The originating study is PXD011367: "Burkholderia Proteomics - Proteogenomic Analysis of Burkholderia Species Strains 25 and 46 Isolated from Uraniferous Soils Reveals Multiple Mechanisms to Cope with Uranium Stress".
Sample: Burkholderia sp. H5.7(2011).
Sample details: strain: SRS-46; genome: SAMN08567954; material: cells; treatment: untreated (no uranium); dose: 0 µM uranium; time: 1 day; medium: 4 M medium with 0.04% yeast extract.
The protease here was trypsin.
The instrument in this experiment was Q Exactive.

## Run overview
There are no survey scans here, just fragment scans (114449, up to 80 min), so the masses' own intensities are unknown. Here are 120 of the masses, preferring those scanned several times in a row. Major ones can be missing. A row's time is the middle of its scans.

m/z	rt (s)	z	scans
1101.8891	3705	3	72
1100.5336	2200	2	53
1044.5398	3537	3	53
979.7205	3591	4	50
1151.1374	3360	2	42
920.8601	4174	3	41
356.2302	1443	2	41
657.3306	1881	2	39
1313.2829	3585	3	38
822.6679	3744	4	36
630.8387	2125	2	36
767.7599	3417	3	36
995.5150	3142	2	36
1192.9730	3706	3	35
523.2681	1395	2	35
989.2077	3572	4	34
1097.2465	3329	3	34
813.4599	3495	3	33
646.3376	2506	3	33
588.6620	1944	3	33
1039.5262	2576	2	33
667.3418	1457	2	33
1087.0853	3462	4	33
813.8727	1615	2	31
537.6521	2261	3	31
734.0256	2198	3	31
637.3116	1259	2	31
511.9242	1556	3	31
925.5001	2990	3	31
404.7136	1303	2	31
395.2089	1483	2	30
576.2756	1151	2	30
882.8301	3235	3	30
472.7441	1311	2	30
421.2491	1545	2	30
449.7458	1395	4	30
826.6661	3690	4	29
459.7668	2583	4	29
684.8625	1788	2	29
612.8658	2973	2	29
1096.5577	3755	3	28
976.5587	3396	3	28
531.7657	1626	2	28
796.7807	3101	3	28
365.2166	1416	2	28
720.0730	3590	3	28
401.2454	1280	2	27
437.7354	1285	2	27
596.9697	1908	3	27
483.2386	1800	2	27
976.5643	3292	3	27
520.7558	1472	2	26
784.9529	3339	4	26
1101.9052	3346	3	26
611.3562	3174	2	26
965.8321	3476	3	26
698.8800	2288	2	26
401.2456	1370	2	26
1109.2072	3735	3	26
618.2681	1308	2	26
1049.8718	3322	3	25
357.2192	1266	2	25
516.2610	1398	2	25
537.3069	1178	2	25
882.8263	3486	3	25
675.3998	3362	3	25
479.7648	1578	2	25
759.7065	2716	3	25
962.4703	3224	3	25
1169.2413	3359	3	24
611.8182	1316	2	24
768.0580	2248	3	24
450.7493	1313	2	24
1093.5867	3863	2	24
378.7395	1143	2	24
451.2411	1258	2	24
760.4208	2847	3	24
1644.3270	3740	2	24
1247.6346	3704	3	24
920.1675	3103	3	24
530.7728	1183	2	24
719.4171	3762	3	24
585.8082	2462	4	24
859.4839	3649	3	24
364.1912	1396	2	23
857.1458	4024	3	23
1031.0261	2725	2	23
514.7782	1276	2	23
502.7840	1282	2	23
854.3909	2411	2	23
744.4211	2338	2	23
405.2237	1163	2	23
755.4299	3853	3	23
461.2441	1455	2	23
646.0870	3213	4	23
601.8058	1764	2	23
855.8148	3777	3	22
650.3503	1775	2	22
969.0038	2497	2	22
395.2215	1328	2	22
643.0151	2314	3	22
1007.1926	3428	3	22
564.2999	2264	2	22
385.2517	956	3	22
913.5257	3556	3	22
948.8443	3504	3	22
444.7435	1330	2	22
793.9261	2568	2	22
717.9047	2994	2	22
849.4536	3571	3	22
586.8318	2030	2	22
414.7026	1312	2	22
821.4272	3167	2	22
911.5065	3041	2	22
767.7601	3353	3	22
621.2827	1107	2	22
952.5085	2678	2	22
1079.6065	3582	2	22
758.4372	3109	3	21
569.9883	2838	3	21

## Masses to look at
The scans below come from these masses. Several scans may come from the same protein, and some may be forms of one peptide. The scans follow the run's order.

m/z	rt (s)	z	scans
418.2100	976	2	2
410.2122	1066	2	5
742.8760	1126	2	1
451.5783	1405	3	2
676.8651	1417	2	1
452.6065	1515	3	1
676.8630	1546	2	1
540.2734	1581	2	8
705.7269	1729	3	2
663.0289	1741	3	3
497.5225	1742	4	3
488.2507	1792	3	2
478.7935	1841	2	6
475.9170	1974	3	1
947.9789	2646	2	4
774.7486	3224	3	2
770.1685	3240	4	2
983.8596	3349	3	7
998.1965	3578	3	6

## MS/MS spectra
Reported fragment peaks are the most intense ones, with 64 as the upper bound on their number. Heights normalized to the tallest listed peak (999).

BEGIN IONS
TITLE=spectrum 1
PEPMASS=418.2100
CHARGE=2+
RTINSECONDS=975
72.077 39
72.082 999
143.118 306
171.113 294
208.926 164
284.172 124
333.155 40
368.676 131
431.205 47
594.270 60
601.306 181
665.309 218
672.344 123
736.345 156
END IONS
Peaks accounted for: 284.172 -> y2 +HK, 431.205 -> y3 +M(+15.99), 594.270 -> y4 +Y, 665.309 -> y5 +A, 333.155 -> y5^2, 736.345 -> y6 +A, 368.676 -> y6^2, 171.113 -> b2 +VA, 601.306 -> y5-CH4SO, 672.344 -> y6-CH4SO, 143.118 -> a2, 72.082 -> imm V
Peptide: VAAYM(+15.99)HK
Estimated confidence: confident, 99%
Next best: nothing close

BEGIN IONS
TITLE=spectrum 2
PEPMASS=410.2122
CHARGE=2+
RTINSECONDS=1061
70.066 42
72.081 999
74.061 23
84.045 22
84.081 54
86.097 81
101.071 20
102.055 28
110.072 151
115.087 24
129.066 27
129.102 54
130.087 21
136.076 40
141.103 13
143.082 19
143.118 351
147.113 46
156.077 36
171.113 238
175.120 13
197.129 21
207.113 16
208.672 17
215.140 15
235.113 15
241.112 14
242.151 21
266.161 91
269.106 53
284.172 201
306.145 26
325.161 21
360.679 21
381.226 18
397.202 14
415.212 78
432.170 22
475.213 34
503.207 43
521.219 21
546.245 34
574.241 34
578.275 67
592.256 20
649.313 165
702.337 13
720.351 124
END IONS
Compared with scan 1, the neutral mass is about 16.00 Da lighter. Recurring here: that scan's b2 and y2. Moved by the same mass, divided by the ion's charge: that scan's y3 to 415.212, y4 to 578.275, y5 to 649.313, y5^2 to 325.161, y6 to 720.351.
Peaks accounted for: 147.113 -> y1 +K, 284.172 -> y2 +H, 415.212 -> y3 +M, 578.275 -> y4 +Y, 649.313 -> y5 +A, 325.161 -> y5^2, 720.351 -> y6 +A, 360.679 -> y6^2, 171.113 -> b2 +VA, 242.151 -> b3 +A, 129.102 -> y1-H2O, 130.087 -> y1-NH3, 266.161 -> y2-H2O, 397.202 -> y3-H2O, 143.118 -> a2, 115.087 -> internal AA-CO, 143.082 -> internal AA, 241.112 -> internal MH-CO, 269.106 -> internal MH, 306.145 -> internal AAY, 432.170 -> internal YMH, 503.207 -> internal AYMH, 72.081 -> imm V, 84.081 -> imm K-NH3, 110.072 -> imm H, 136.076 -> imm Y
Peptide: VAAYMHK
Estimated confidence: confident, 99%
Next best: nothing close

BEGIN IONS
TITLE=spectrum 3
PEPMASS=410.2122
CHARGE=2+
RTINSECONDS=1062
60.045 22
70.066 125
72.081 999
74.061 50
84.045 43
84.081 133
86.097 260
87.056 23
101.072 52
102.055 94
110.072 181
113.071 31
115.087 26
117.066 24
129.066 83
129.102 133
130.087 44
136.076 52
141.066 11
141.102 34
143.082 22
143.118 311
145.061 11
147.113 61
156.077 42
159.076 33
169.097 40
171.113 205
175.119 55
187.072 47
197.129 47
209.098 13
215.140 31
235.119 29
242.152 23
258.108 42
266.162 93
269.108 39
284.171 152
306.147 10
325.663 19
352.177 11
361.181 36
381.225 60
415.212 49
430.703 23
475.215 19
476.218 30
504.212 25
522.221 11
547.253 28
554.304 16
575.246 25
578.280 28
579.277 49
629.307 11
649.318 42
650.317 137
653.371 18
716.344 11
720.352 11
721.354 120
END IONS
Same precursor as scan 2 and at about the same time. Recurring here: that scan's b2, b3, y1, y2, y3, y4, y5 and y6.
Peaks accounted for: 147.113 -> y1 +K, 284.171 -> y2 +H, 415.212 -> y3 +M, 578.280 -> y4 +Y, 649.318 -> y5 +A, 720.352 -> y6 +A, 171.113 -> b2 +VA, 242.152 -> b3 +A, 129.102 -> y1-H2O, 130.087 -> y1-NH3, 266.162 -> y2-H2O, 143.118 -> a2, 115.087 -> internal AA-CO, 143.082 -> internal AA, 269.108 -> internal MH, 306.147 -> internal AAY, 72.081 -> imm V, 84.081 -> imm K-NH3, 110.072 -> imm H, 136.076 -> imm Y
Peptide: VAAYMHK
Estimated confidence: confident, 99%
Next best: nothing close
Further peaks fit a co-eluting peptide: AGEIGSSTM(+15.99)PHK (3+), giving 129.066 -> b2, 258.108 -> b3, 381.225 -> y3, 629.307 -> y5, 716.344 -> y6

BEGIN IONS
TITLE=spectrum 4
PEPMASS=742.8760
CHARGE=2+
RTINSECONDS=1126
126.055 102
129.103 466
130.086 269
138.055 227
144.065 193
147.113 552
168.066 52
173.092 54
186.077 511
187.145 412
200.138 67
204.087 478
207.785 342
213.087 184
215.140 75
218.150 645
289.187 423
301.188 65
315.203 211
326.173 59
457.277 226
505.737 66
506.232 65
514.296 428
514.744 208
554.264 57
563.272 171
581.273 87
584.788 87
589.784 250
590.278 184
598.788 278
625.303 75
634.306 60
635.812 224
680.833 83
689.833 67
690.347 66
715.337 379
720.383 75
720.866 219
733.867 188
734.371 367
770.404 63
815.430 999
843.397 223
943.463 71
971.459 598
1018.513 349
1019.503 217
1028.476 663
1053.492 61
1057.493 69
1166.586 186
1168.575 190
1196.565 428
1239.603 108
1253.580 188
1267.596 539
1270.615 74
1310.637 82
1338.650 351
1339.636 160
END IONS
Peaks accounted for: 147.113 -> y1 +K, 218.150 -> y2 +A, 289.187 -> y3 +A, 457.277 -> y5 +PA, 514.296 -> y6 +G, 1057.493 -> y10, 1270.615 -> y12 +GR, 635.812 -> y12^2, 215.140 -> b2 +TI, 715.337 -> b6, 843.397 -> b7 +Q, 971.459 -> b8 +Q, 1028.476 -> b9 +G, 514.744 -> b9^2, 563.272 -> b10^2 +P, 1196.565 -> b11 +A, 598.788 -> b11^2, 1267.596 -> b12 +A, 634.306 -> b12^2, 1338.650 -> b13 +A, 129.103 -> y1-H2O, 130.086 -> y1-NH3, 200.138 -> y2-H2O, 1253.580 -> y12-NH3, 505.737 -> b9-H2O^2, 506.232 -> b9-NH3^2, 554.264 -> b10-H2O^2, 589.784 -> b11-H2O^2, 590.278 -> b11-NH3^2, 625.303 -> b12-H2O^2, 187.145 -> a2, 943.463 -> a8, 1168.575 -> a11, 1239.603 -> a12, 733.867 -> prec-H2O^2, 734.371 -> prec-NH3^2
Peptide: TIGRD(+57.02)DQQGPAAAK
Estimated confidence: doubtful, 35%
Next best: TIGRDD(+57.02)QQGPAAAK, doubtful, 35%
Localization is not certain.

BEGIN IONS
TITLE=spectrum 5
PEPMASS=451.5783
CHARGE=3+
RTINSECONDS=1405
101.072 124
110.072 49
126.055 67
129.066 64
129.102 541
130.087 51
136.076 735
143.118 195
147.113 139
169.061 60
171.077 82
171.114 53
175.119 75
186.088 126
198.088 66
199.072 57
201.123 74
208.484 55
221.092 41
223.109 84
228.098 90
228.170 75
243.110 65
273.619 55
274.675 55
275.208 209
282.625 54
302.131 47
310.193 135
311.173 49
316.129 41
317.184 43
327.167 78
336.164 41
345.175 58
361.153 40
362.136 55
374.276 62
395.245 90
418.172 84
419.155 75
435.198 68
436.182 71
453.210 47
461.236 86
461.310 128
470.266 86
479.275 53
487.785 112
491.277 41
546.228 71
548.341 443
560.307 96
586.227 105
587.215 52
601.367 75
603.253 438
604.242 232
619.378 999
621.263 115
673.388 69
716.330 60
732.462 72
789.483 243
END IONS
Peaks accounted for: 147.113 -> y1 +K, 275.208 -> y2 +K, 374.276 -> y3 +V, 461.310 -> y4 +S, 548.341 -> y5 +S, 274.675 -> y5^2, 619.378 -> y6 +A, 310.193 -> y6^2, 732.462 -> y7 +I, 789.483 -> y8 +G, 395.245 -> y8^2, 487.785 -> y10^2 +GQ, 436.182 -> b4, 621.263 -> b6 +QG, 129.102 -> y1-H2O, 130.087 -> y1-NH3, 601.367 -> y6-H2O, 479.275 -> y10-NH3^2, 560.307 -> y11-H2O^2, 198.088 -> b2-H2O, 199.072 -> b2-NH3, 361.153 -> b3-H2O, 362.136 -> b3-NH3, 418.172 -> b4-H2O, 419.155 -> b4-NH3, 546.228 -> b5-H2O, 603.253 -> b6-H2O, 604.242 -> b6-NH3, 716.330 -> b7-H2O, 101.072 -> a1, 143.118 -> internal GI-CO, 171.114 -> internal GI, 186.088 -> internal GQ, 221.092 -> internal YG, 228.170 -> internal VK, 243.110 -> internal GQG, 345.175 -> internal ASSV, 136.076 -> imm Y
Peptide: QSYGQGIASSVKK
Estimated confidence: confident, 99%
Next best: nothing close

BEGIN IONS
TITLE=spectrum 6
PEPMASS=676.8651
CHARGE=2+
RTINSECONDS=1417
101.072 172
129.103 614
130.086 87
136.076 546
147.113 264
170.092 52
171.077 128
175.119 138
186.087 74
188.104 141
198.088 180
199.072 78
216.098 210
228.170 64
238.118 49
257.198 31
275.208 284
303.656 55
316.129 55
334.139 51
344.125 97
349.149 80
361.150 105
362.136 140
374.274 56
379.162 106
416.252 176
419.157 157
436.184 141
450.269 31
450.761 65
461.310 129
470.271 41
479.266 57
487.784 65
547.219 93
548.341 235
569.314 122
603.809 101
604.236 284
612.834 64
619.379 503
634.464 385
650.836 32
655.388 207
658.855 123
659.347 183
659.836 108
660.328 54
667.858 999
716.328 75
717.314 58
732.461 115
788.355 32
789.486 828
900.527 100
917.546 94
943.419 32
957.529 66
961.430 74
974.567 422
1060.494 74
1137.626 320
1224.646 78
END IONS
The same neutral mass as scan 5, in a different charge state and at about the same time. The peaks in common include that scan's y2, y3, y4, y5, y6, y7, y8 and y10^2.
Peaks accounted for: 147.113 -> y1 +K, 275.208 -> y2 +K, 374.274 -> y3 +V, 461.310 -> y4 +S, 548.341 -> y5 +S, 619.379 -> y6 +A, 732.461 -> y7 +I, 789.486 -> y8 +G, 917.546 -> y9 +Q, 974.567 -> y10 +G, 487.784 -> y10^2, 1137.626 -> y11 +Y, 569.314 -> y11^2, 1224.646 -> y12 +S, 612.834 -> y12^2, 216.098 -> b2 +QS, 379.162 -> b3 +Y, 436.184 -> b4 +G, 603.809 -> b12^2, 129.103 -> y1-H2O, 130.086 -> y1-NH3, 257.198 -> y2-H2O, 900.527 -> y9-NH3, 450.269 -> y9-H2O^2, 450.761 -> y9-NH3^2, 957.529 -> y10-NH3, 479.266 -> y10-NH3^2, 198.088 -> b2-H2O, 199.072 -> b2-NH3, 361.150 -> b3-H2O, 362.136 -> b3-NH3, 419.157 -> b4-NH3, 547.219 -> b5-NH3, 604.236 -> b6-NH3, 716.328 -> b7-H2O, 717.314 -> b7-NH3, 788.355 -> b8-NH3, 961.430 -> b10-H2O, 1060.494 -> b11-H2O, 101.072 -> a1, 188.104 -> a2, 667.858 -> prec-H2O^2, 186.087 -> internal GQ, 228.170 -> internal VK, 349.149 -> internal YGQ, 136.076 -> imm Y
Peptide: QSYGQGIASSVKK
Estimated confidence: confident, 99%
Next best: nothing close

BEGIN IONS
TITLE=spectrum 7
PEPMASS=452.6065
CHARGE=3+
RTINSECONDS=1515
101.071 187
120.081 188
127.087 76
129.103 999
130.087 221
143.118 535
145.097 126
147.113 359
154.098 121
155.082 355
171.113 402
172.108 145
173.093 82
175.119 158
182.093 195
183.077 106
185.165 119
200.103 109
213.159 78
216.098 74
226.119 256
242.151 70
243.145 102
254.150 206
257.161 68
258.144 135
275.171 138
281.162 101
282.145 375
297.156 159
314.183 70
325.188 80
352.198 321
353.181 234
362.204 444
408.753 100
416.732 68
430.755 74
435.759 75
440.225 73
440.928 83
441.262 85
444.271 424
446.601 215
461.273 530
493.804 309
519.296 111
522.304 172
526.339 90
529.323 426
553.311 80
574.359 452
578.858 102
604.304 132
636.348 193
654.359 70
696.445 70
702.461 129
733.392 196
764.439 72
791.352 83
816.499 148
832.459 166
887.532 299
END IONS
Peaks accounted for: 147.113 -> y1 +K, 275.171 -> y2 +Q, 362.204 -> y3 +S, 461.273 -> y4 +V, 574.359 -> y5 +I, 816.499 -> y7 +NK, 408.753 -> y7^2, 887.532 -> y8 +A, 444.271 -> y8^2, 493.804 -> y9^2 +V, 529.323 -> y10^2 +A, 578.858 -> y11^2 +V, 200.103 -> b2 +QA, 654.359 -> b7, 129.103 -> y1-H2O, 130.087 -> y1-NH3, 257.161 -> y2-H2O, 258.144 -> y2-NH3, 173.093 -> y3-NH3^2, 435.759 -> y8-NH3^2, 182.093 -> b2-H2O, 183.077 -> b2-NH3, 281.162 -> b3-H2O, 282.145 -> b3-NH3, 352.198 -> b4-H2O, 353.181 -> b4-NH3, 522.304 -> b6-H2O, 636.348 -> b7-H2O, 764.439 -> b8-H2O, 101.071 -> a1, 172.108 -> a2, 446.601 -> prec-H2O^3, 143.118 -> internal AV-CO, 171.113 -> internal AV, 185.165 -> internal IV-CO, 213.159 -> internal IV, 216.098 -> internal SQ, 242.151 -> internal AVA, 243.145 -> internal NK, 314.183 -> internal ANK
Peptide: QAVAVANKIVSQK
Estimated confidence: confident, 99%
Next best: nothing close

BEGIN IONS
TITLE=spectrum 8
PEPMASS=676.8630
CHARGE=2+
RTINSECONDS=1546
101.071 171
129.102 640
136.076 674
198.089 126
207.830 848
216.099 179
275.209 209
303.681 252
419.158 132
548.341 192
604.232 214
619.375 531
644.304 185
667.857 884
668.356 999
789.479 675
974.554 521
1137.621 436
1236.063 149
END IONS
The same neutral mass as scan 5, at another charge, but 2 min later. The peaks in common include that scan's y2, y5, y6 and y8.
Peaks accounted for: 275.209 -> y2 +KK, 548.341 -> y5 +SSV, 619.375 -> y6 +A, 789.479 -> y8 +GI, 974.554 -> y10 +GQ, 1137.621 -> y11 +Y, 216.099 -> b2 +QS, 129.102 -> y1-H2O, 198.089 -> b2-H2O, 419.158 -> b4-NH3, 604.232 -> b6-NH3, 101.071 -> a1, 667.857 -> prec-H2O^2, 668.356 -> prec-NH3^2, 136.076 -> imm Y
Peptide: QSYGQGIASSVKK
Estimated confidence: confident, 99%
Next best: nothing close

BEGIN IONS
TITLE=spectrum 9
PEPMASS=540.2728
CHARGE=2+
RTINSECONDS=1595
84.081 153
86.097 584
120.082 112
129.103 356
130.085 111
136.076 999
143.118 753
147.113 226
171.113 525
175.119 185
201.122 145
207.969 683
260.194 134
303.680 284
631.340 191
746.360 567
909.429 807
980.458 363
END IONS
Peaks accounted for: 147.113 -> y1 +K, 260.194 -> y2 +L, 631.340 -> y6, 746.360 -> y7 +D, 909.429 -> y8 +Y, 980.458 -> y9 +A, 171.113 -> b2 +VA, 129.103 -> y1-H2O, 130.085 -> y1-NH3, 143.118 -> a2, 84.081 -> imm K-NH3, 86.097 -> imm L/I, 136.076 -> imm Y
Peptide: VAYDAQGDLK
Estimated confidence: confident, 99%
Next best: nothing close

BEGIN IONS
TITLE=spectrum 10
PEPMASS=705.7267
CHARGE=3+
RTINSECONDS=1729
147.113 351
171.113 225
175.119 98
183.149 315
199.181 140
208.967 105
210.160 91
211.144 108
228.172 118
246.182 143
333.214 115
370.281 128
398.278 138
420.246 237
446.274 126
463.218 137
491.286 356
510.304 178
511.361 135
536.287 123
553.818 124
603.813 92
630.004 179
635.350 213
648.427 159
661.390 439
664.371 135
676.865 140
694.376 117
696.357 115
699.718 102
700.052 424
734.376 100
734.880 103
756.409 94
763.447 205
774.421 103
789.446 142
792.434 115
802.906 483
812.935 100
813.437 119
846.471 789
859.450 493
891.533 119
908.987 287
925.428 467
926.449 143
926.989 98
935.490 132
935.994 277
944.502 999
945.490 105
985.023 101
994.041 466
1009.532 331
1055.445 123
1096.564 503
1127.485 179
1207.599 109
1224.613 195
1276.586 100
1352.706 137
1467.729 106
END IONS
Peaks accounted for: 147.113 -> y1 +K, 246.182 -> y2 +V, 333.214 -> y3 +S, 420.246 -> y4 +S, 491.286 -> y5 +A, 661.390 -> y7 +GI, 789.446 -> y8 +Q, 846.471 -> y9 +G, 1009.532 -> y10 +Y, 1096.564 -> y11 +S, 1224.613 -> y12 +Q, 1352.706 -> y13 +K, 676.865 -> y13^2, 1467.729 -> y14 +D, 734.376 -> y14^2, 802.906 -> y15^2 +H, 859.450 -> y16^2 +L, 908.987 -> y17^2 +V, 944.502 -> y18^2 +A, 630.004 -> y18^3, 994.041 -> y19^2 +V, 228.172 -> b2 +KV, 398.278 -> b4 +AV, 511.361 -> b5 +L, 648.427 -> b6 +H, 763.447 -> b7 +D, 891.533 -> b8 +K, 446.274 -> b8^2, 510.304 -> b9^2 +Q, 553.818 -> b10^2 +S, 635.350 -> b11^2 +Y, 756.409 -> b14^2 +GQG, 812.935 -> b15^2 +I, 935.490 -> b18^2 +ASS, 985.023 -> b19^2 +V, 1207.599 -> y12-NH3, 603.813 -> y12-H2O^2, 935.994 -> y18-NH3^2, 210.160 -> b2-H2O, 211.144 -> b2-NH3, 926.989 -> b18-NH3^2, 370.281 -> a4, 699.718 -> prec-H2O^3, 700.052 -> prec-NH3^3, 171.113 -> internal VA, 734.880 -> y14^2 M+1, 813.437 -> b15^2 M+1
Peptide: KVAVLHDKQSYGQGIASSVK
Estimated confidence: confident, 99%
Next best: nothing close

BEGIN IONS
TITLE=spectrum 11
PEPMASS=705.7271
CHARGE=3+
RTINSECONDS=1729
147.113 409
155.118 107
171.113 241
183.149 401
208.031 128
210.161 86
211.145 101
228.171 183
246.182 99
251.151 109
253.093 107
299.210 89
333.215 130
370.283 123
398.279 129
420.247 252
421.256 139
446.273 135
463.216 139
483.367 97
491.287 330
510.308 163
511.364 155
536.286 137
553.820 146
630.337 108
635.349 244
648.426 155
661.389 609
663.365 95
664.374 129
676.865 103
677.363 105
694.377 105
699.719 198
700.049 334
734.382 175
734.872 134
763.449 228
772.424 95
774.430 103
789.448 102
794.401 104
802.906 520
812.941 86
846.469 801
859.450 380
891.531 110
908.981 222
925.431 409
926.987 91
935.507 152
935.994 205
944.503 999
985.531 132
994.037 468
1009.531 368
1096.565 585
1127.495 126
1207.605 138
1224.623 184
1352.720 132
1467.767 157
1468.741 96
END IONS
The same precursor as scan 10 and at about the same time. The peaks in common include that scan's y13, y13^2, y14^2, y15^2, y16^2, y17^2, y18^2 and y19^2.
Peaks accounted for: 147.113 -> y1 +K, 246.182 -> y2 +V, 333.215 -> y3 +S, 420.247 -> y4 +S, 491.287 -> y5 +A, 661.389 -> y7 +GI, 789.448 -> y8 +Q, 846.469 -> y9 +G, 1009.531 -> y10 +Y, 1096.565 -> y11 +S, 1224.623 -> y12 +Q, 1352.720 -> y13 +K, 676.865 -> y13^2, 734.382 -> y14^2 +D, 802.906 -> y15^2 +H, 859.450 -> y16^2 +L, 908.981 -> y17^2 +V, 944.503 -> y18^2 +A, 994.037 -> y19^2 +V, 228.171 -> b2 +KV, 299.210 -> b3 +A, 398.279 -> b4 +V, 511.364 -> b5 +L, 648.426 -> b6 +H, 763.449 -> b7 +D, 446.273 -> b8^2 +K, 510.308 -> b9^2 +Q, 553.820 -> b10^2 +S, 635.349 -> b11^2 +Y, 812.941 -> b15^2, 935.507 -> b18^2 +ASS, 772.424 -> y8-NH3, 1207.605 -> y12-NH3, 794.401 -> y15-NH3^2, 935.994 -> y18-NH3^2, 985.531 -> y19-NH3^2, 210.161 -> b2-H2O, 211.145 -> b2-NH3, 926.987 -> b18-NH3^2, 370.283 -> a4, 483.367 -> a5, 699.719 -> prec-H2O^3, 700.049 -> prec-NH3^3, 171.113 -> internal VA, 251.151 -> internal LH, 253.093 -> internal HD, 421.256 -> internal AVLH, 677.363 -> y13^2 M+1
Peptide: KVAVLHDKQSYGQGIASSVK
Estimated confidence: confident, 99%
Next best: nothing close

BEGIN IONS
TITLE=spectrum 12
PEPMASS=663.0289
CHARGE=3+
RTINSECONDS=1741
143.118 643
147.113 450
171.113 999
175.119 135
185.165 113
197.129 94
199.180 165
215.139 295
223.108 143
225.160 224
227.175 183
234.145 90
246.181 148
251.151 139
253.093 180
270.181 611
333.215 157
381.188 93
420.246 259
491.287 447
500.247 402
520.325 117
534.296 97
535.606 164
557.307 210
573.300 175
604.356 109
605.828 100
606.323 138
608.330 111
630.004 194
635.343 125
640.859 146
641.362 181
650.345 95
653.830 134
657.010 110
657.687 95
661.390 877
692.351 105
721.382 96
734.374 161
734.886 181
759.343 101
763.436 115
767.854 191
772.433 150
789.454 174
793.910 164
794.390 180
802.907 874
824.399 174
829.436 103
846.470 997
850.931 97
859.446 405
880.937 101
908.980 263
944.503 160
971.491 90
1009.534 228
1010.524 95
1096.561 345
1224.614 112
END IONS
Compared with scan 10, the neutral mass is about 128.09 Da lighter. Recurring here: scan 10's y11, y12, y14^2, y15^2, y16^2, y17^2, y18^2 and y18^3. Moved by the same mass, divided by the ion's charge: that scan's b4 to 270.181 (b3 here), b6 to 520.325 (b5 here), b7 to 635.343 (b6 here), b8 to 763.436 (b7 here), b14^2 to 692.351 (b13^2 here).
Peaks accounted for: 147.113 -> y1 +K, 246.181 -> y2 +V, 333.215 -> y3 +S, 420.246 -> y4 +S, 491.287 -> y5 +A, 661.390 -> y7 +GI, 789.454 -> y8 +Q, 846.470 -> y9 +G, 1009.534 -> y10 +Y, 1096.561 -> y11 +S, 1224.614 -> y12 +Q, 734.374 -> y14^2 +DK, 802.907 -> y15^2 +H, 859.446 -> y16^2 +L, 573.300 -> y16^3, 908.980 -> y17^2 +V, 606.323 -> y17^3, 944.503 -> y18^2 +A, 630.004 -> y18^3, 171.113 -> b2 +VA, 270.181 -> b3 +V, 520.325 -> b5 +LH, 635.343 -> b6 +D, 763.436 -> b7 +K, 692.351 -> b13^2, 772.433 -> y8-NH3, 829.436 -> y9-NH3, 793.910 -> y15-H2O^2, 794.390 -> y15-NH3^2, 850.931 -> y16-NH3^2, 143.118 -> a2, 251.151 -> internal LH, 253.093 -> internal HD, 381.188 -> internal HDK
Peptide: VAVLHDKQSYGQGIASSVK
Estimated confidence: confident, 99%
Next best: nothing close

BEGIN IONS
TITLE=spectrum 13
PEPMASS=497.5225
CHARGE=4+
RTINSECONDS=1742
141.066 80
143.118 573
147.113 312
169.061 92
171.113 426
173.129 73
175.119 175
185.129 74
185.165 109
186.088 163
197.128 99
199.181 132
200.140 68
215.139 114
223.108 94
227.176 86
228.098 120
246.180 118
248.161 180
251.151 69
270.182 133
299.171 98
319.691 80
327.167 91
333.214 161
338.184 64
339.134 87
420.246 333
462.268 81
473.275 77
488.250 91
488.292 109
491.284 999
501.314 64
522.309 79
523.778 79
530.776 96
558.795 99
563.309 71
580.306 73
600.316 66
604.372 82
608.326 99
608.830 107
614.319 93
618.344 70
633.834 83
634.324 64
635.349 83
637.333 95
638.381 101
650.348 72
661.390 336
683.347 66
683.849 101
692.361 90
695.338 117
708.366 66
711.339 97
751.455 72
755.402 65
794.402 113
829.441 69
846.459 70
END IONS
Same neutral mass as scan 12, in a different charge state and at about the same time. Recurring here: scan 12's b13^2, y1, y2, y3, y4, y5, y7 and y9.
Peaks accounted for: 147.113 -> y1 +K, 246.180 -> y2 +V, 333.214 -> y3 +S, 420.246 -> y4 +S, 491.284 -> y5 +A, 604.372 -> y6 +I, 661.390 -> y7 +G, 846.459 -> y9 +GQ, 171.113 -> b2 +VA, 270.182 -> b3 +V, 635.349 -> b6 +LHD, 692.361 -> b13^2, 614.319 -> b18^3, 473.275 -> y5-H2O, 829.441 -> y9-NH3, 794.402 -> y15-NH3^2, 683.347 -> b13-H2O^2, 683.849 -> b13-NH3^2, 143.118 -> a2, 185.129 -> internal IA, 186.088 -> internal GQ, 251.151 -> internal LH, 299.171 -> internal QGI
Peptide: VAVLHDKQSYGQGIASSVK
Estimated confidence: confident, 99%
Next best: nothing close

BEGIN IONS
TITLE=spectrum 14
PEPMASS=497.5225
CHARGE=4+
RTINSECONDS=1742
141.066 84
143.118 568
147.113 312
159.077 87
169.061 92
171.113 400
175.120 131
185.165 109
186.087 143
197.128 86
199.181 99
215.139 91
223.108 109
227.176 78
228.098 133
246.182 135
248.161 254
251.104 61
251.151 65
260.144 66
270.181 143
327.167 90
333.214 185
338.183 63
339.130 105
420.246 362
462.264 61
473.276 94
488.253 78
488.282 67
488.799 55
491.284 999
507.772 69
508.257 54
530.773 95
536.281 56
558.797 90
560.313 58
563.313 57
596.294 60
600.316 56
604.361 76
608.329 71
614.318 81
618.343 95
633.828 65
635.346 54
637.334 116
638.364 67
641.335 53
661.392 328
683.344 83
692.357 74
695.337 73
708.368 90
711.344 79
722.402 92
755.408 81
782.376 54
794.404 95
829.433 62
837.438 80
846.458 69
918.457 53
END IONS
The same precursor as scan 13 and at about the same time. Recurring here: that scan's b18^3, y1, y2, y3, y4, y5, y6 and y7.
Peaks accounted for: 147.113 -> y1 +K, 246.182 -> y2 +V, 333.214 -> y3 +S, 420.246 -> y4 +S, 491.284 -> y5 +A, 604.361 -> y6 +I, 661.392 -> y7 +G, 171.113 -> b2 +VA, 270.181 -> b3 +V, 635.346 -> b6 +LHD, 692.357 -> b13^2, 614.318 -> b18^3, 473.276 -> y5-H2O, 829.433 -> y9-NH3, 683.344 -> b13-H2O^2, 143.118 -> a2, 141.066 -> internal AS-H2O, 159.077 -> internal AS, 186.087 -> internal GQ, 223.108 -> internal SY-CO, 251.104 -> internal SY, 251.151 -> internal LH
Peptide: VAVLHDKQSYGQGIASSVK
Estimated confidence: confident, 99%
Next best: nothing close

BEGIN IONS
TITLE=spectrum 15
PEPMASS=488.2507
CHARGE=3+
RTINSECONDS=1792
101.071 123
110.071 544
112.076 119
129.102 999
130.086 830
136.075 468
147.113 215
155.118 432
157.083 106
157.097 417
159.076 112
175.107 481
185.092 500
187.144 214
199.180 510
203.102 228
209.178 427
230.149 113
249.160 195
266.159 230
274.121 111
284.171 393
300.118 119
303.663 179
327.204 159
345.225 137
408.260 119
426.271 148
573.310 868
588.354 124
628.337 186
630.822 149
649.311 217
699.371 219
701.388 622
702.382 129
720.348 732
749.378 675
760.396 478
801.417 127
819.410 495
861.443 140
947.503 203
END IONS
Against scan 2, the neutral mass is about 643.32 Da heavier. The peaks in common include that scan's y1, y2, y5 and y6.
Peaks accounted for: 147.113 -> y1 +K, 284.171 -> y2 +H, 649.311 -> y5 +AYM, 720.348 -> y6 +A, 819.410 -> y7 +V, 947.503 -> y8 +K, 573.310 -> y10^2 +PT, 630.822 -> y11^2 +D, 203.102 -> b2 +TT, 129.102 -> y1-H2O, 130.086 -> y1-NH3, 266.159 -> y2-H2O, 185.092 -> b2-H2O, 300.118 -> b3-H2O, 175.107 -> a2, 230.149 -> internal TK, 327.204 -> internal PTK, 426.271 -> internal PTKV, 110.071 -> imm H, 136.075 -> imm Y
Peptide: TTDPTKVAAYMHK
Estimated confidence: confident, 99%
Next best: nothing close

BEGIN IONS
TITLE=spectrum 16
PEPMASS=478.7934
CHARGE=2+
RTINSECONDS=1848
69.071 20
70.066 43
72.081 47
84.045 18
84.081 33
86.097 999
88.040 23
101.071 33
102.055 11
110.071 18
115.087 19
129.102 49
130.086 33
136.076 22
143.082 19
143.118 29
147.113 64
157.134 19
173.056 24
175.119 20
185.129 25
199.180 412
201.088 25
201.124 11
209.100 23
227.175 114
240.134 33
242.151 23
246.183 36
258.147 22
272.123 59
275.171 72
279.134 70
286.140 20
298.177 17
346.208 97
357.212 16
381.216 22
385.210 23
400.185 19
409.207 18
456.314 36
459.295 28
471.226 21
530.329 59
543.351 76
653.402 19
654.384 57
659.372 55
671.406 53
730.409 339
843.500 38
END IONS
Peaks accounted for: none
Peptide: unknown

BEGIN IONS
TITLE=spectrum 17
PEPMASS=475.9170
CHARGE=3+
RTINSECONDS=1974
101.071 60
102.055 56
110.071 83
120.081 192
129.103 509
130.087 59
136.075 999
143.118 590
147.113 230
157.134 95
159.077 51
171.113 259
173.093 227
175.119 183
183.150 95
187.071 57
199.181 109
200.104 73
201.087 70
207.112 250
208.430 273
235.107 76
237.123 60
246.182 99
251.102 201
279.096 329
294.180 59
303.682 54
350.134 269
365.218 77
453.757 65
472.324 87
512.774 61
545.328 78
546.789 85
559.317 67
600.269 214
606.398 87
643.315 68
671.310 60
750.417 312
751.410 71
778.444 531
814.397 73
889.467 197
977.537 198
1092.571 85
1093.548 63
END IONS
Relative to scan 9, the neutral mass is about 346.20 Da heavier. Shared peaks include that scan's b2 and y1. Shifted by that mass: that scan's y2 to 606.398 (y5 here), y6 to 977.537 (y9 here), y7 to 1092.571 (y10 here).
Peaks accounted for: 147.113 -> y1 +K, 294.180 -> y2 +F, 365.218 -> y3 +A, 606.398 -> y5 +LK, 778.444 -> y7 +GD, 453.757 -> y8^2 +Q, 977.537 -> y9 +A, 1092.571 -> y10 +D, 546.789 -> y10^2, 171.113 -> b2 +VA, 129.103 -> y1-H2O, 130.087 -> y1-NH3, 889.467 -> y8-NH3, 143.118 -> a2, 159.077 -> internal DA-CO, 187.071 -> internal DA, 200.104 -> internal AQ, 207.112 -> internal AY-CO, 235.107 -> internal AY, 251.102 -> internal YD-CO, 279.096 -> internal YD, 350.134 -> internal AYD, 101.071 -> imm Q, 120.081 -> imm F, 136.075 -> imm Y
Peptide: VAYDAQGDLKAFK
Estimated confidence: confident, 99%
Next best: nothing close

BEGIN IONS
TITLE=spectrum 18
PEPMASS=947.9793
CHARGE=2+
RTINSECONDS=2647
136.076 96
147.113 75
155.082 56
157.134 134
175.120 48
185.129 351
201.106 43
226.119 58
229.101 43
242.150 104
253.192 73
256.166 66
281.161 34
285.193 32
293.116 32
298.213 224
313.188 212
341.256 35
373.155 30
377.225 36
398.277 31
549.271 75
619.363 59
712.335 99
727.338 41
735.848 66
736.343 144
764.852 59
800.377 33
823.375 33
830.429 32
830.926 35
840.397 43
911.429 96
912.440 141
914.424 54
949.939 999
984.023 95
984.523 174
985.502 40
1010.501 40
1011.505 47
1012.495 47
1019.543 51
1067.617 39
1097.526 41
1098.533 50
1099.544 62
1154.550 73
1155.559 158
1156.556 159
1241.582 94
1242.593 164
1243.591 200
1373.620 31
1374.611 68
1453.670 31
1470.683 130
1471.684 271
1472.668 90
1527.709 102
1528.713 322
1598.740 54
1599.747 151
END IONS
Peaks accounted for: 147.113 -> y1 +K, 377.225 -> y3 +MV, 549.271 -> y5 +GD, 712.335 -> y6 +Y, 840.397 -> y7 +Q, 911.429 -> y8 +A, 1010.501 -> y9 +V, 1097.526 -> y10 +S, 1154.550 -> y11 +G, 1241.582 -> y12 +S, 185.129 -> b2 +IA, 298.213 -> b3 +I, 984.523 -> b11, 823.375 -> y7-NH3, 157.134 -> a2, 226.119 -> internal AGP, 242.150 -> internal IAG, 256.166 -> internal AIA, 313.188 -> internal AIAG, 373.155 -> internal GPMS, 136.076 -> imm Y, 1011.505 -> y9 M+1, 1098.533 -> y10 M+1, 1099.544 -> y10 M+2
Peptide: IAIAGPMSGSVAQYGDMVK
Estimated confidence: confident, 99%
Next best: nothing close

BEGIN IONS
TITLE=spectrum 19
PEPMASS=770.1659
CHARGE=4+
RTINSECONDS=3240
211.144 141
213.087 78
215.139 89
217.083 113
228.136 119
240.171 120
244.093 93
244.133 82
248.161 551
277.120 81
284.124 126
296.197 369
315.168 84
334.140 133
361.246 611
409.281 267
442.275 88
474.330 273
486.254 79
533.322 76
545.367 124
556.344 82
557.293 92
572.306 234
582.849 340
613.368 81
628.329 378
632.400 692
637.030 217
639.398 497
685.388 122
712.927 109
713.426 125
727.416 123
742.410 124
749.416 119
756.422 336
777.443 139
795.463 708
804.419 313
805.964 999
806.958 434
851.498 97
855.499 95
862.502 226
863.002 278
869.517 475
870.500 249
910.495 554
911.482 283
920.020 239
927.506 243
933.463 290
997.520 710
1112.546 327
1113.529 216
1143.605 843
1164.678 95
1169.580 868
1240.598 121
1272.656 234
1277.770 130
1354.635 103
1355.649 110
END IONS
Peaks accounted for: 248.161 -> y2 +TK, 361.246 -> y3 +I, 474.330 -> y4 +I, 545.367 -> y5 +A, 632.400 -> y6 +S, 795.463 -> y7 +Y, 910.495 -> y8 +D, 997.520 -> y9 +S, 1112.546 -> y10 +D, 1169.580 -> y11 +G, 1240.598 -> y12 +A, 1354.635 -> y13 +N, 244.133 -> b2 +KD, 486.254 -> b4 +LE, 557.293 -> b5 +A, 628.329 -> b6 +A, 756.422 -> b7 +K, 869.517 -> b8 +I, 533.322 -> b10^2 +PV, 1164.678 -> b11 +V, 582.849 -> b11^2, 1277.770 -> b12 +L, 639.398 -> b12^2, 712.927 -> b13^2 +F, 777.443 -> b14^2 +E, 805.964 -> b15^2 +G, 862.502 -> b16^2 +I, 637.030 -> b18^3 +NA, 851.498 -> b8-H2O, 211.144 -> internal IP, 215.139 -> internal IT, 228.136 -> internal IN, 244.093 -> internal AGD, 277.120 -> internal FE, 296.197 -> internal PVV, 334.140 -> internal FEG, 409.281 -> internal IPVV, 685.388 -> internal PVVLFE, 713.426 -> b13^2 M+1, 863.002 -> b16^2 M+1, 1355.649 -> y13 M+1
Peptide: KDLEAAKIPVVLFEGINAGDSDYSAIITK
Estimated confidence: confident, 99%
Next best: nothing close

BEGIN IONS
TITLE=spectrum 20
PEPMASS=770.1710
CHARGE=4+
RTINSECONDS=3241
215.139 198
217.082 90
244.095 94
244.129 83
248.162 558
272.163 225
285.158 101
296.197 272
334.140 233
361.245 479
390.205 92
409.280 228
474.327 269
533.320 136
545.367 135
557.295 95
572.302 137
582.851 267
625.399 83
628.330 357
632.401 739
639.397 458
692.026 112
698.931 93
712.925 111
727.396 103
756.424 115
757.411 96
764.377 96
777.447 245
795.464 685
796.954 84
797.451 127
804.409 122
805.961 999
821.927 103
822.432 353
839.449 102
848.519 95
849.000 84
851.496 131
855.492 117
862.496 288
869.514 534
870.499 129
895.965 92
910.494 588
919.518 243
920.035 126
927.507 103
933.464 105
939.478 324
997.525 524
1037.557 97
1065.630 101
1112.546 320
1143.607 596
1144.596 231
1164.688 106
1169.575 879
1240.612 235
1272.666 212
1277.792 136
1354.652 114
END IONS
The same precursor as scan 19 and at about the same time. Shared peaks include that scan's y6, y7, y8, y9, y10, y11, y12 and y13.
Peaks accounted for: 248.162 -> y2 +TK, 361.245 -> y3 +I, 474.327 -> y4 +I, 545.367 -> y5 +A, 632.401 -> y6 +S, 795.464 -> y7 +Y, 910.494 -> y8 +D, 997.525 -> y9 +S, 1112.546 -> y10 +D, 1169.575 -> y11 +G, 1240.612 -> y12 +A, 1354.652 -> y13 +N, 244.129 -> b2 +KD, 557.295 -> b5 +LEA, 628.330 -> b6 +A, 756.424 -> b7 +K, 869.514 -> b8 +I, 1065.630 -> b10 +PV, 533.320 -> b10^2, 1164.688 -> b11 +V, 582.851 -> b11^2, 1277.792 -> b12 +L, 639.397 -> b12^2, 712.925 -> b13^2 +F, 777.447 -> b14^2 +E, 805.961 -> b15^2 +G, 862.496 -> b16^2 +I, 919.518 -> b17^2 +N, 851.496 -> b8-H2O, 796.954 -> b15-H2O^2, 797.451 -> b15-NH3^2, 215.139 -> internal IT, 244.095 -> internal AGD, 272.163 -> internal SAI, 285.158 -> internal GIN, 296.197 -> internal PVV, 334.140 -> internal FEG, 390.205 -> internal LFE, 409.280 -> internal IPVV
Peptide: KDLEAAKIPVVLFEGINAGDSDYSAIITK
Estimated confidence: confident, 99%
Next best: nothing close

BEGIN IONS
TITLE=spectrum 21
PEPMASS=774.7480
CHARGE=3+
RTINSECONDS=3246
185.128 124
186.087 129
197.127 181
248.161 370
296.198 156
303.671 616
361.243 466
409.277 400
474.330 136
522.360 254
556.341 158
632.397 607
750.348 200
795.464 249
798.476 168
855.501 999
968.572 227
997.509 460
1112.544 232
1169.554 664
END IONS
Against scan 19, the neutral mass is about 755.41 Da lighter. The peaks in common include scan 19's y2, y3, y4, y6, y7, y9, y10 and y11. Moved by the same mass: scan 19's b11 to 409.277 (b4 here), b12 to 522.360 (b5 here).
Peaks accounted for: 248.161 -> y2 +TK, 361.243 -> y3 +I, 474.330 -> y4 +I, 632.397 -> y6 +SA, 795.464 -> y7 +Y, 997.509 -> y9 +SD, 1112.544 -> y10 +D, 1169.554 -> y11 +G, 409.277 -> b4, 522.360 -> b5 +L, 798.476 -> b7 +FE, 855.501 -> b8 +G, 968.572 -> b9 +I, 185.128 -> internal AI, 186.087 -> internal NA, 197.127 -> internal PV, 296.198 -> internal PVV
Peptide: IPVVLFEGINAGDSDYSAIITK
Estimated confidence: confident, 99%
Next best: nothing close

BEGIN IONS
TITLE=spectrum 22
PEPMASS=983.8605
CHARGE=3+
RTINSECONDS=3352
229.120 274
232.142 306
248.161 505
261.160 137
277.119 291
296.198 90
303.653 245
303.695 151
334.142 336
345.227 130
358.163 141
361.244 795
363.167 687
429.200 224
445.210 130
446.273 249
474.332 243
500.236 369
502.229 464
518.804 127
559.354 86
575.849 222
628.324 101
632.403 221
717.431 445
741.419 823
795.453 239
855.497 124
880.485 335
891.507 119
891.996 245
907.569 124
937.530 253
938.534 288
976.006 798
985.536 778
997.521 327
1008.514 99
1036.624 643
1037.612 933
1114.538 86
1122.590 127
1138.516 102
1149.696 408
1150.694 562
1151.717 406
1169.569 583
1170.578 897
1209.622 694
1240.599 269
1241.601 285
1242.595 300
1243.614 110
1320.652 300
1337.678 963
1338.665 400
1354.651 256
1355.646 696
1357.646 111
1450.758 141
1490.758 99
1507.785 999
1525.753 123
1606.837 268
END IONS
Relative to scan 19, the neutral mass is about 128.07 Da lighter. Shared peaks include scan 19's y3, y4, y6, y7, y9, y11, y12 and y13. Moved by the same mass, divided by the ion's charge: scan 19's b11 to 1036.624 (b10 here), b11^2 to 518.804 (b10^2 here), b12 to 1149.696 (b11 here).
Peaks accounted for: 248.161 -> y2 +TK, 361.244 -> y3 +I, 474.332 -> y4 +I, 632.403 -> y6 +SA, 795.453 -> y7 +Y, 997.521 -> y9 +SD, 1169.569 -> y11 +GD, 1240.599 -> y12 +A, 1354.651 -> y13 +N, 229.120 -> b2 +DL, 358.163 -> b3 +E, 429.200 -> b4 +A, 500.236 -> b5 +A, 628.324 -> b6 +K, 741.419 -> b7 +I, 937.530 -> b9 +PV, 1036.624 -> b10 +V, 518.804 -> b10^2, 1149.696 -> b11 +L, 296.198 -> internal PVV, 334.142 -> internal FEG, 938.534 -> b9 M+1, 1150.694 -> b11 M+1, 1241.601 -> y12 M+1, 1242.595 -> y12 M+2
Peptide: DLEAAKIPVVLFEGINAGDSDYSAIITK
Estimated confidence: confident, 99%
Next best: nothing close

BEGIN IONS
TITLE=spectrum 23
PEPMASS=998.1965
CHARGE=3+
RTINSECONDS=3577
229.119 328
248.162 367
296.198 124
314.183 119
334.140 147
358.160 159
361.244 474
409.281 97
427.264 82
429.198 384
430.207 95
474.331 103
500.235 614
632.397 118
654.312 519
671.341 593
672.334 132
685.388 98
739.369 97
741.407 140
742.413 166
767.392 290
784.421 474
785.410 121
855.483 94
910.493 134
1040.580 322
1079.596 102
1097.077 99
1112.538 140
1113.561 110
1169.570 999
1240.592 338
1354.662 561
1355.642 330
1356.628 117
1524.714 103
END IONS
Against scan 22, this peptide measures about 43.01 Da heavier. Recurring here: scan 22's b5, y2, y3, y4, y6, y11, y12 and y13. Moved by the same mass: scan 22's b6 to 671.341, b7 to 784.421.
Peaks accounted for: 248.162 -> y2 +TK, 361.244 -> y3 +I, 474.331 -> y4 +I, 632.397 -> y6 +SA, 910.493 -> y8 +DY, 1112.538 -> y10 +DS, 1169.570 -> y11 +G, 1240.592 -> y12 +A, 1354.662 -> y13 +N, 229.119 -> b2 +DL, 358.160 -> b3 +E, 429.198 -> b4 +A, 500.235 -> b5 +A, 671.341 -> b6 +K(+43.01), 784.421 -> b7 +I, 1079.596 -> b10 +PVV, 654.312 -> b6-NH3, 767.392 -> b7-NH3, 296.198 -> internal PVV, 314.183 -> internal AAK(+43.01), 334.140 -> internal FEG, 409.281 -> internal IPVV, 427.264 -> internal AAK(+43.01)I, 685.388 -> internal PVVLFE
Peptide: DLEAAK(+43.01)IPVVLFEGINAGDSDYSAIITK
Estimated confidence: fairly confident, 90%
Next best: nothing close

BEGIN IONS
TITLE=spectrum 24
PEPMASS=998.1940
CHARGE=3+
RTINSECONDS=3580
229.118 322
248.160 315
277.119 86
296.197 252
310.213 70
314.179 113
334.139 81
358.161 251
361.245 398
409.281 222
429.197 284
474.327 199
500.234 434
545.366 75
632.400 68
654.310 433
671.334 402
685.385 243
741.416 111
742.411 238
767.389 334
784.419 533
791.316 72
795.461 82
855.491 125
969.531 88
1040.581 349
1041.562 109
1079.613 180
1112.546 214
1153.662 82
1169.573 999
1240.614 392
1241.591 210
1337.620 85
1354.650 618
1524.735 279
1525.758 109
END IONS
The same precursor as scan 23 and at about the same time. Shared peaks include scan 23's y2, y3, y4, y6, y10, y11, y12 and y13.
Peaks accounted for: 248.160 -> y2 +TK, 361.245 -> y3 +I, 474.327 -> y4 +I, 545.366 -> y5 +A, 632.400 -> y6 +S, 795.461 -> y7 +Y, 1112.546 -> y10 +DSD, 1169.573 -> y11 +G, 1240.614 -> y12 +A, 1354.650 -> y13 +N, 1524.735 -> y15 +GI, 229.118 -> b2 +DL, 358.161 -> b3 +E, 429.197 -> b4 +A, 500.234 -> b5 +A, 671.334 -> b6 +K(+43.01), 784.419 -> b7 +I, 1079.613 -> b10 +PVV, 1337.620 -> y13-NH3, 654.310 -> b6-NH3, 767.389 -> b7-NH3, 277.119 -> internal FE, 296.197 -> internal PVV, 310.213 -> internal IPV, 334.139 -> internal FEG, 409.281 -> internal IPVV
Peptide: DLEAAK(+43.01)IPVVLFEGINAGDSDYSAIITK
Estimated confidence: fairly confident, 90%
Next best: nothing close

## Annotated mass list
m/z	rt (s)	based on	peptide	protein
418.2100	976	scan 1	VAAYM(+15.99)HK	Branched-chain amino acid ABC transporter substrate-binding protein (A0AAX2RU39)
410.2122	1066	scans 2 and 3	VAAYMHK	Branched-chain amino acid ABC transporter substrate-binding protein (A0AAX2RU39)
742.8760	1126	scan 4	TIGRD(+57.02)DQQGPAAAK (only a guess)	a variant or close relative of Branched-chain amino acid ABC transporter substrate-binding protein (A0AAX2RU39), if the peptide is right
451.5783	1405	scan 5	QSYGQGIASSVKK	Branched-chain amino acid ABC transporter substrate-binding protein (A0AAX2RU39)
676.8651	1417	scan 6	QSYGQGIASSVKK	Branched-chain amino acid ABC transporter substrate-binding protein (A0AAX2RU39)
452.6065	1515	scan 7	QAVAVANKIVSQK	Branched-chain amino acid ABC transporter substrate-binding protein (A0AAX2RU39)
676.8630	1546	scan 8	QSYGQGIASSVKK	Branched-chain amino acid ABC transporter substrate-binding protein (A0AAX2RU39)
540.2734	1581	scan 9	VAYDAQGDLK	Branched-chain amino acid ABC transporter substrate-binding protein (A0AAX2RU39)
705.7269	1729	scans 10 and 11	KVAVLHDKQSYGQGIASSVK	Branched-chain amino acid ABC transporter substrate-binding protein (A0AAX2RU39)
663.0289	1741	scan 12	VAVLHDKQSYGQGIASSVK	Branched-chain amino acid ABC transporter substrate-binding protein (A0AAX2RU39)
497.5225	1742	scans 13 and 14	VAVLHDKQSYGQGIASSVK	Branched-chain amino acid ABC transporter substrate-binding protein (A0AAX2RU39)
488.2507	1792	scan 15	TTDPTKVAAYMHK	Branched-chain amino acid ABC transporter substrate-binding protein (A0AAX2RU39)
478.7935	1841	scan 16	unknown	-
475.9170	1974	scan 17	VAYDAQGDLKAFK	Branched-chain amino acid ABC transporter substrate-binding protein (A0AAX2RU39)
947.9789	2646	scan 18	IAIAGPMSGSVAQYGDMVK	Branched-chain amino acid ABC transporter substrate-binding protein (A0AAX2RU39)
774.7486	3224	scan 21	IPVVLFEGINAGDSDYSAIITK	Branched-chain amino acid ABC transporter substrate-binding protein (A0AAX2RU39)
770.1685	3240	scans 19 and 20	KDLEAAKIPVVLFEGINAGDSDYSAIITK	Branched-chain amino acid ABC transporter substrate-binding protein (A0AAX2RU39)
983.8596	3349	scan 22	DLEAAKIPVVLFEGINAGDSDYSAIITK	Branched-chain amino acid ABC transporter substrate-binding protein (A0AAX2RU39)
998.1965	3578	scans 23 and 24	DLEAAK(+43.01)IPVVLFEGINAGDSDYSAIITK	Branched-chain amino acid ABC transporter substrate-binding protein (A0AAX2RU39)

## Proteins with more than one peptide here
- Scans 1, 2, 3, 5, 6, 7, 8, 9, 10, 11, 12, 13, 14, 15, 17, 18, 19, 20, 21, 22, 23 and 24: 12 peptides of Branched-chain amino acid ABC transporter substrate-binding protein (E3D37_05175, A0AAX2RU39, Burkholderia cepacia). These scans cover residues 30-48, 82-94, 166-214, 322-334 and 344-356 of its 372 residues. Scan 4 may belong here too.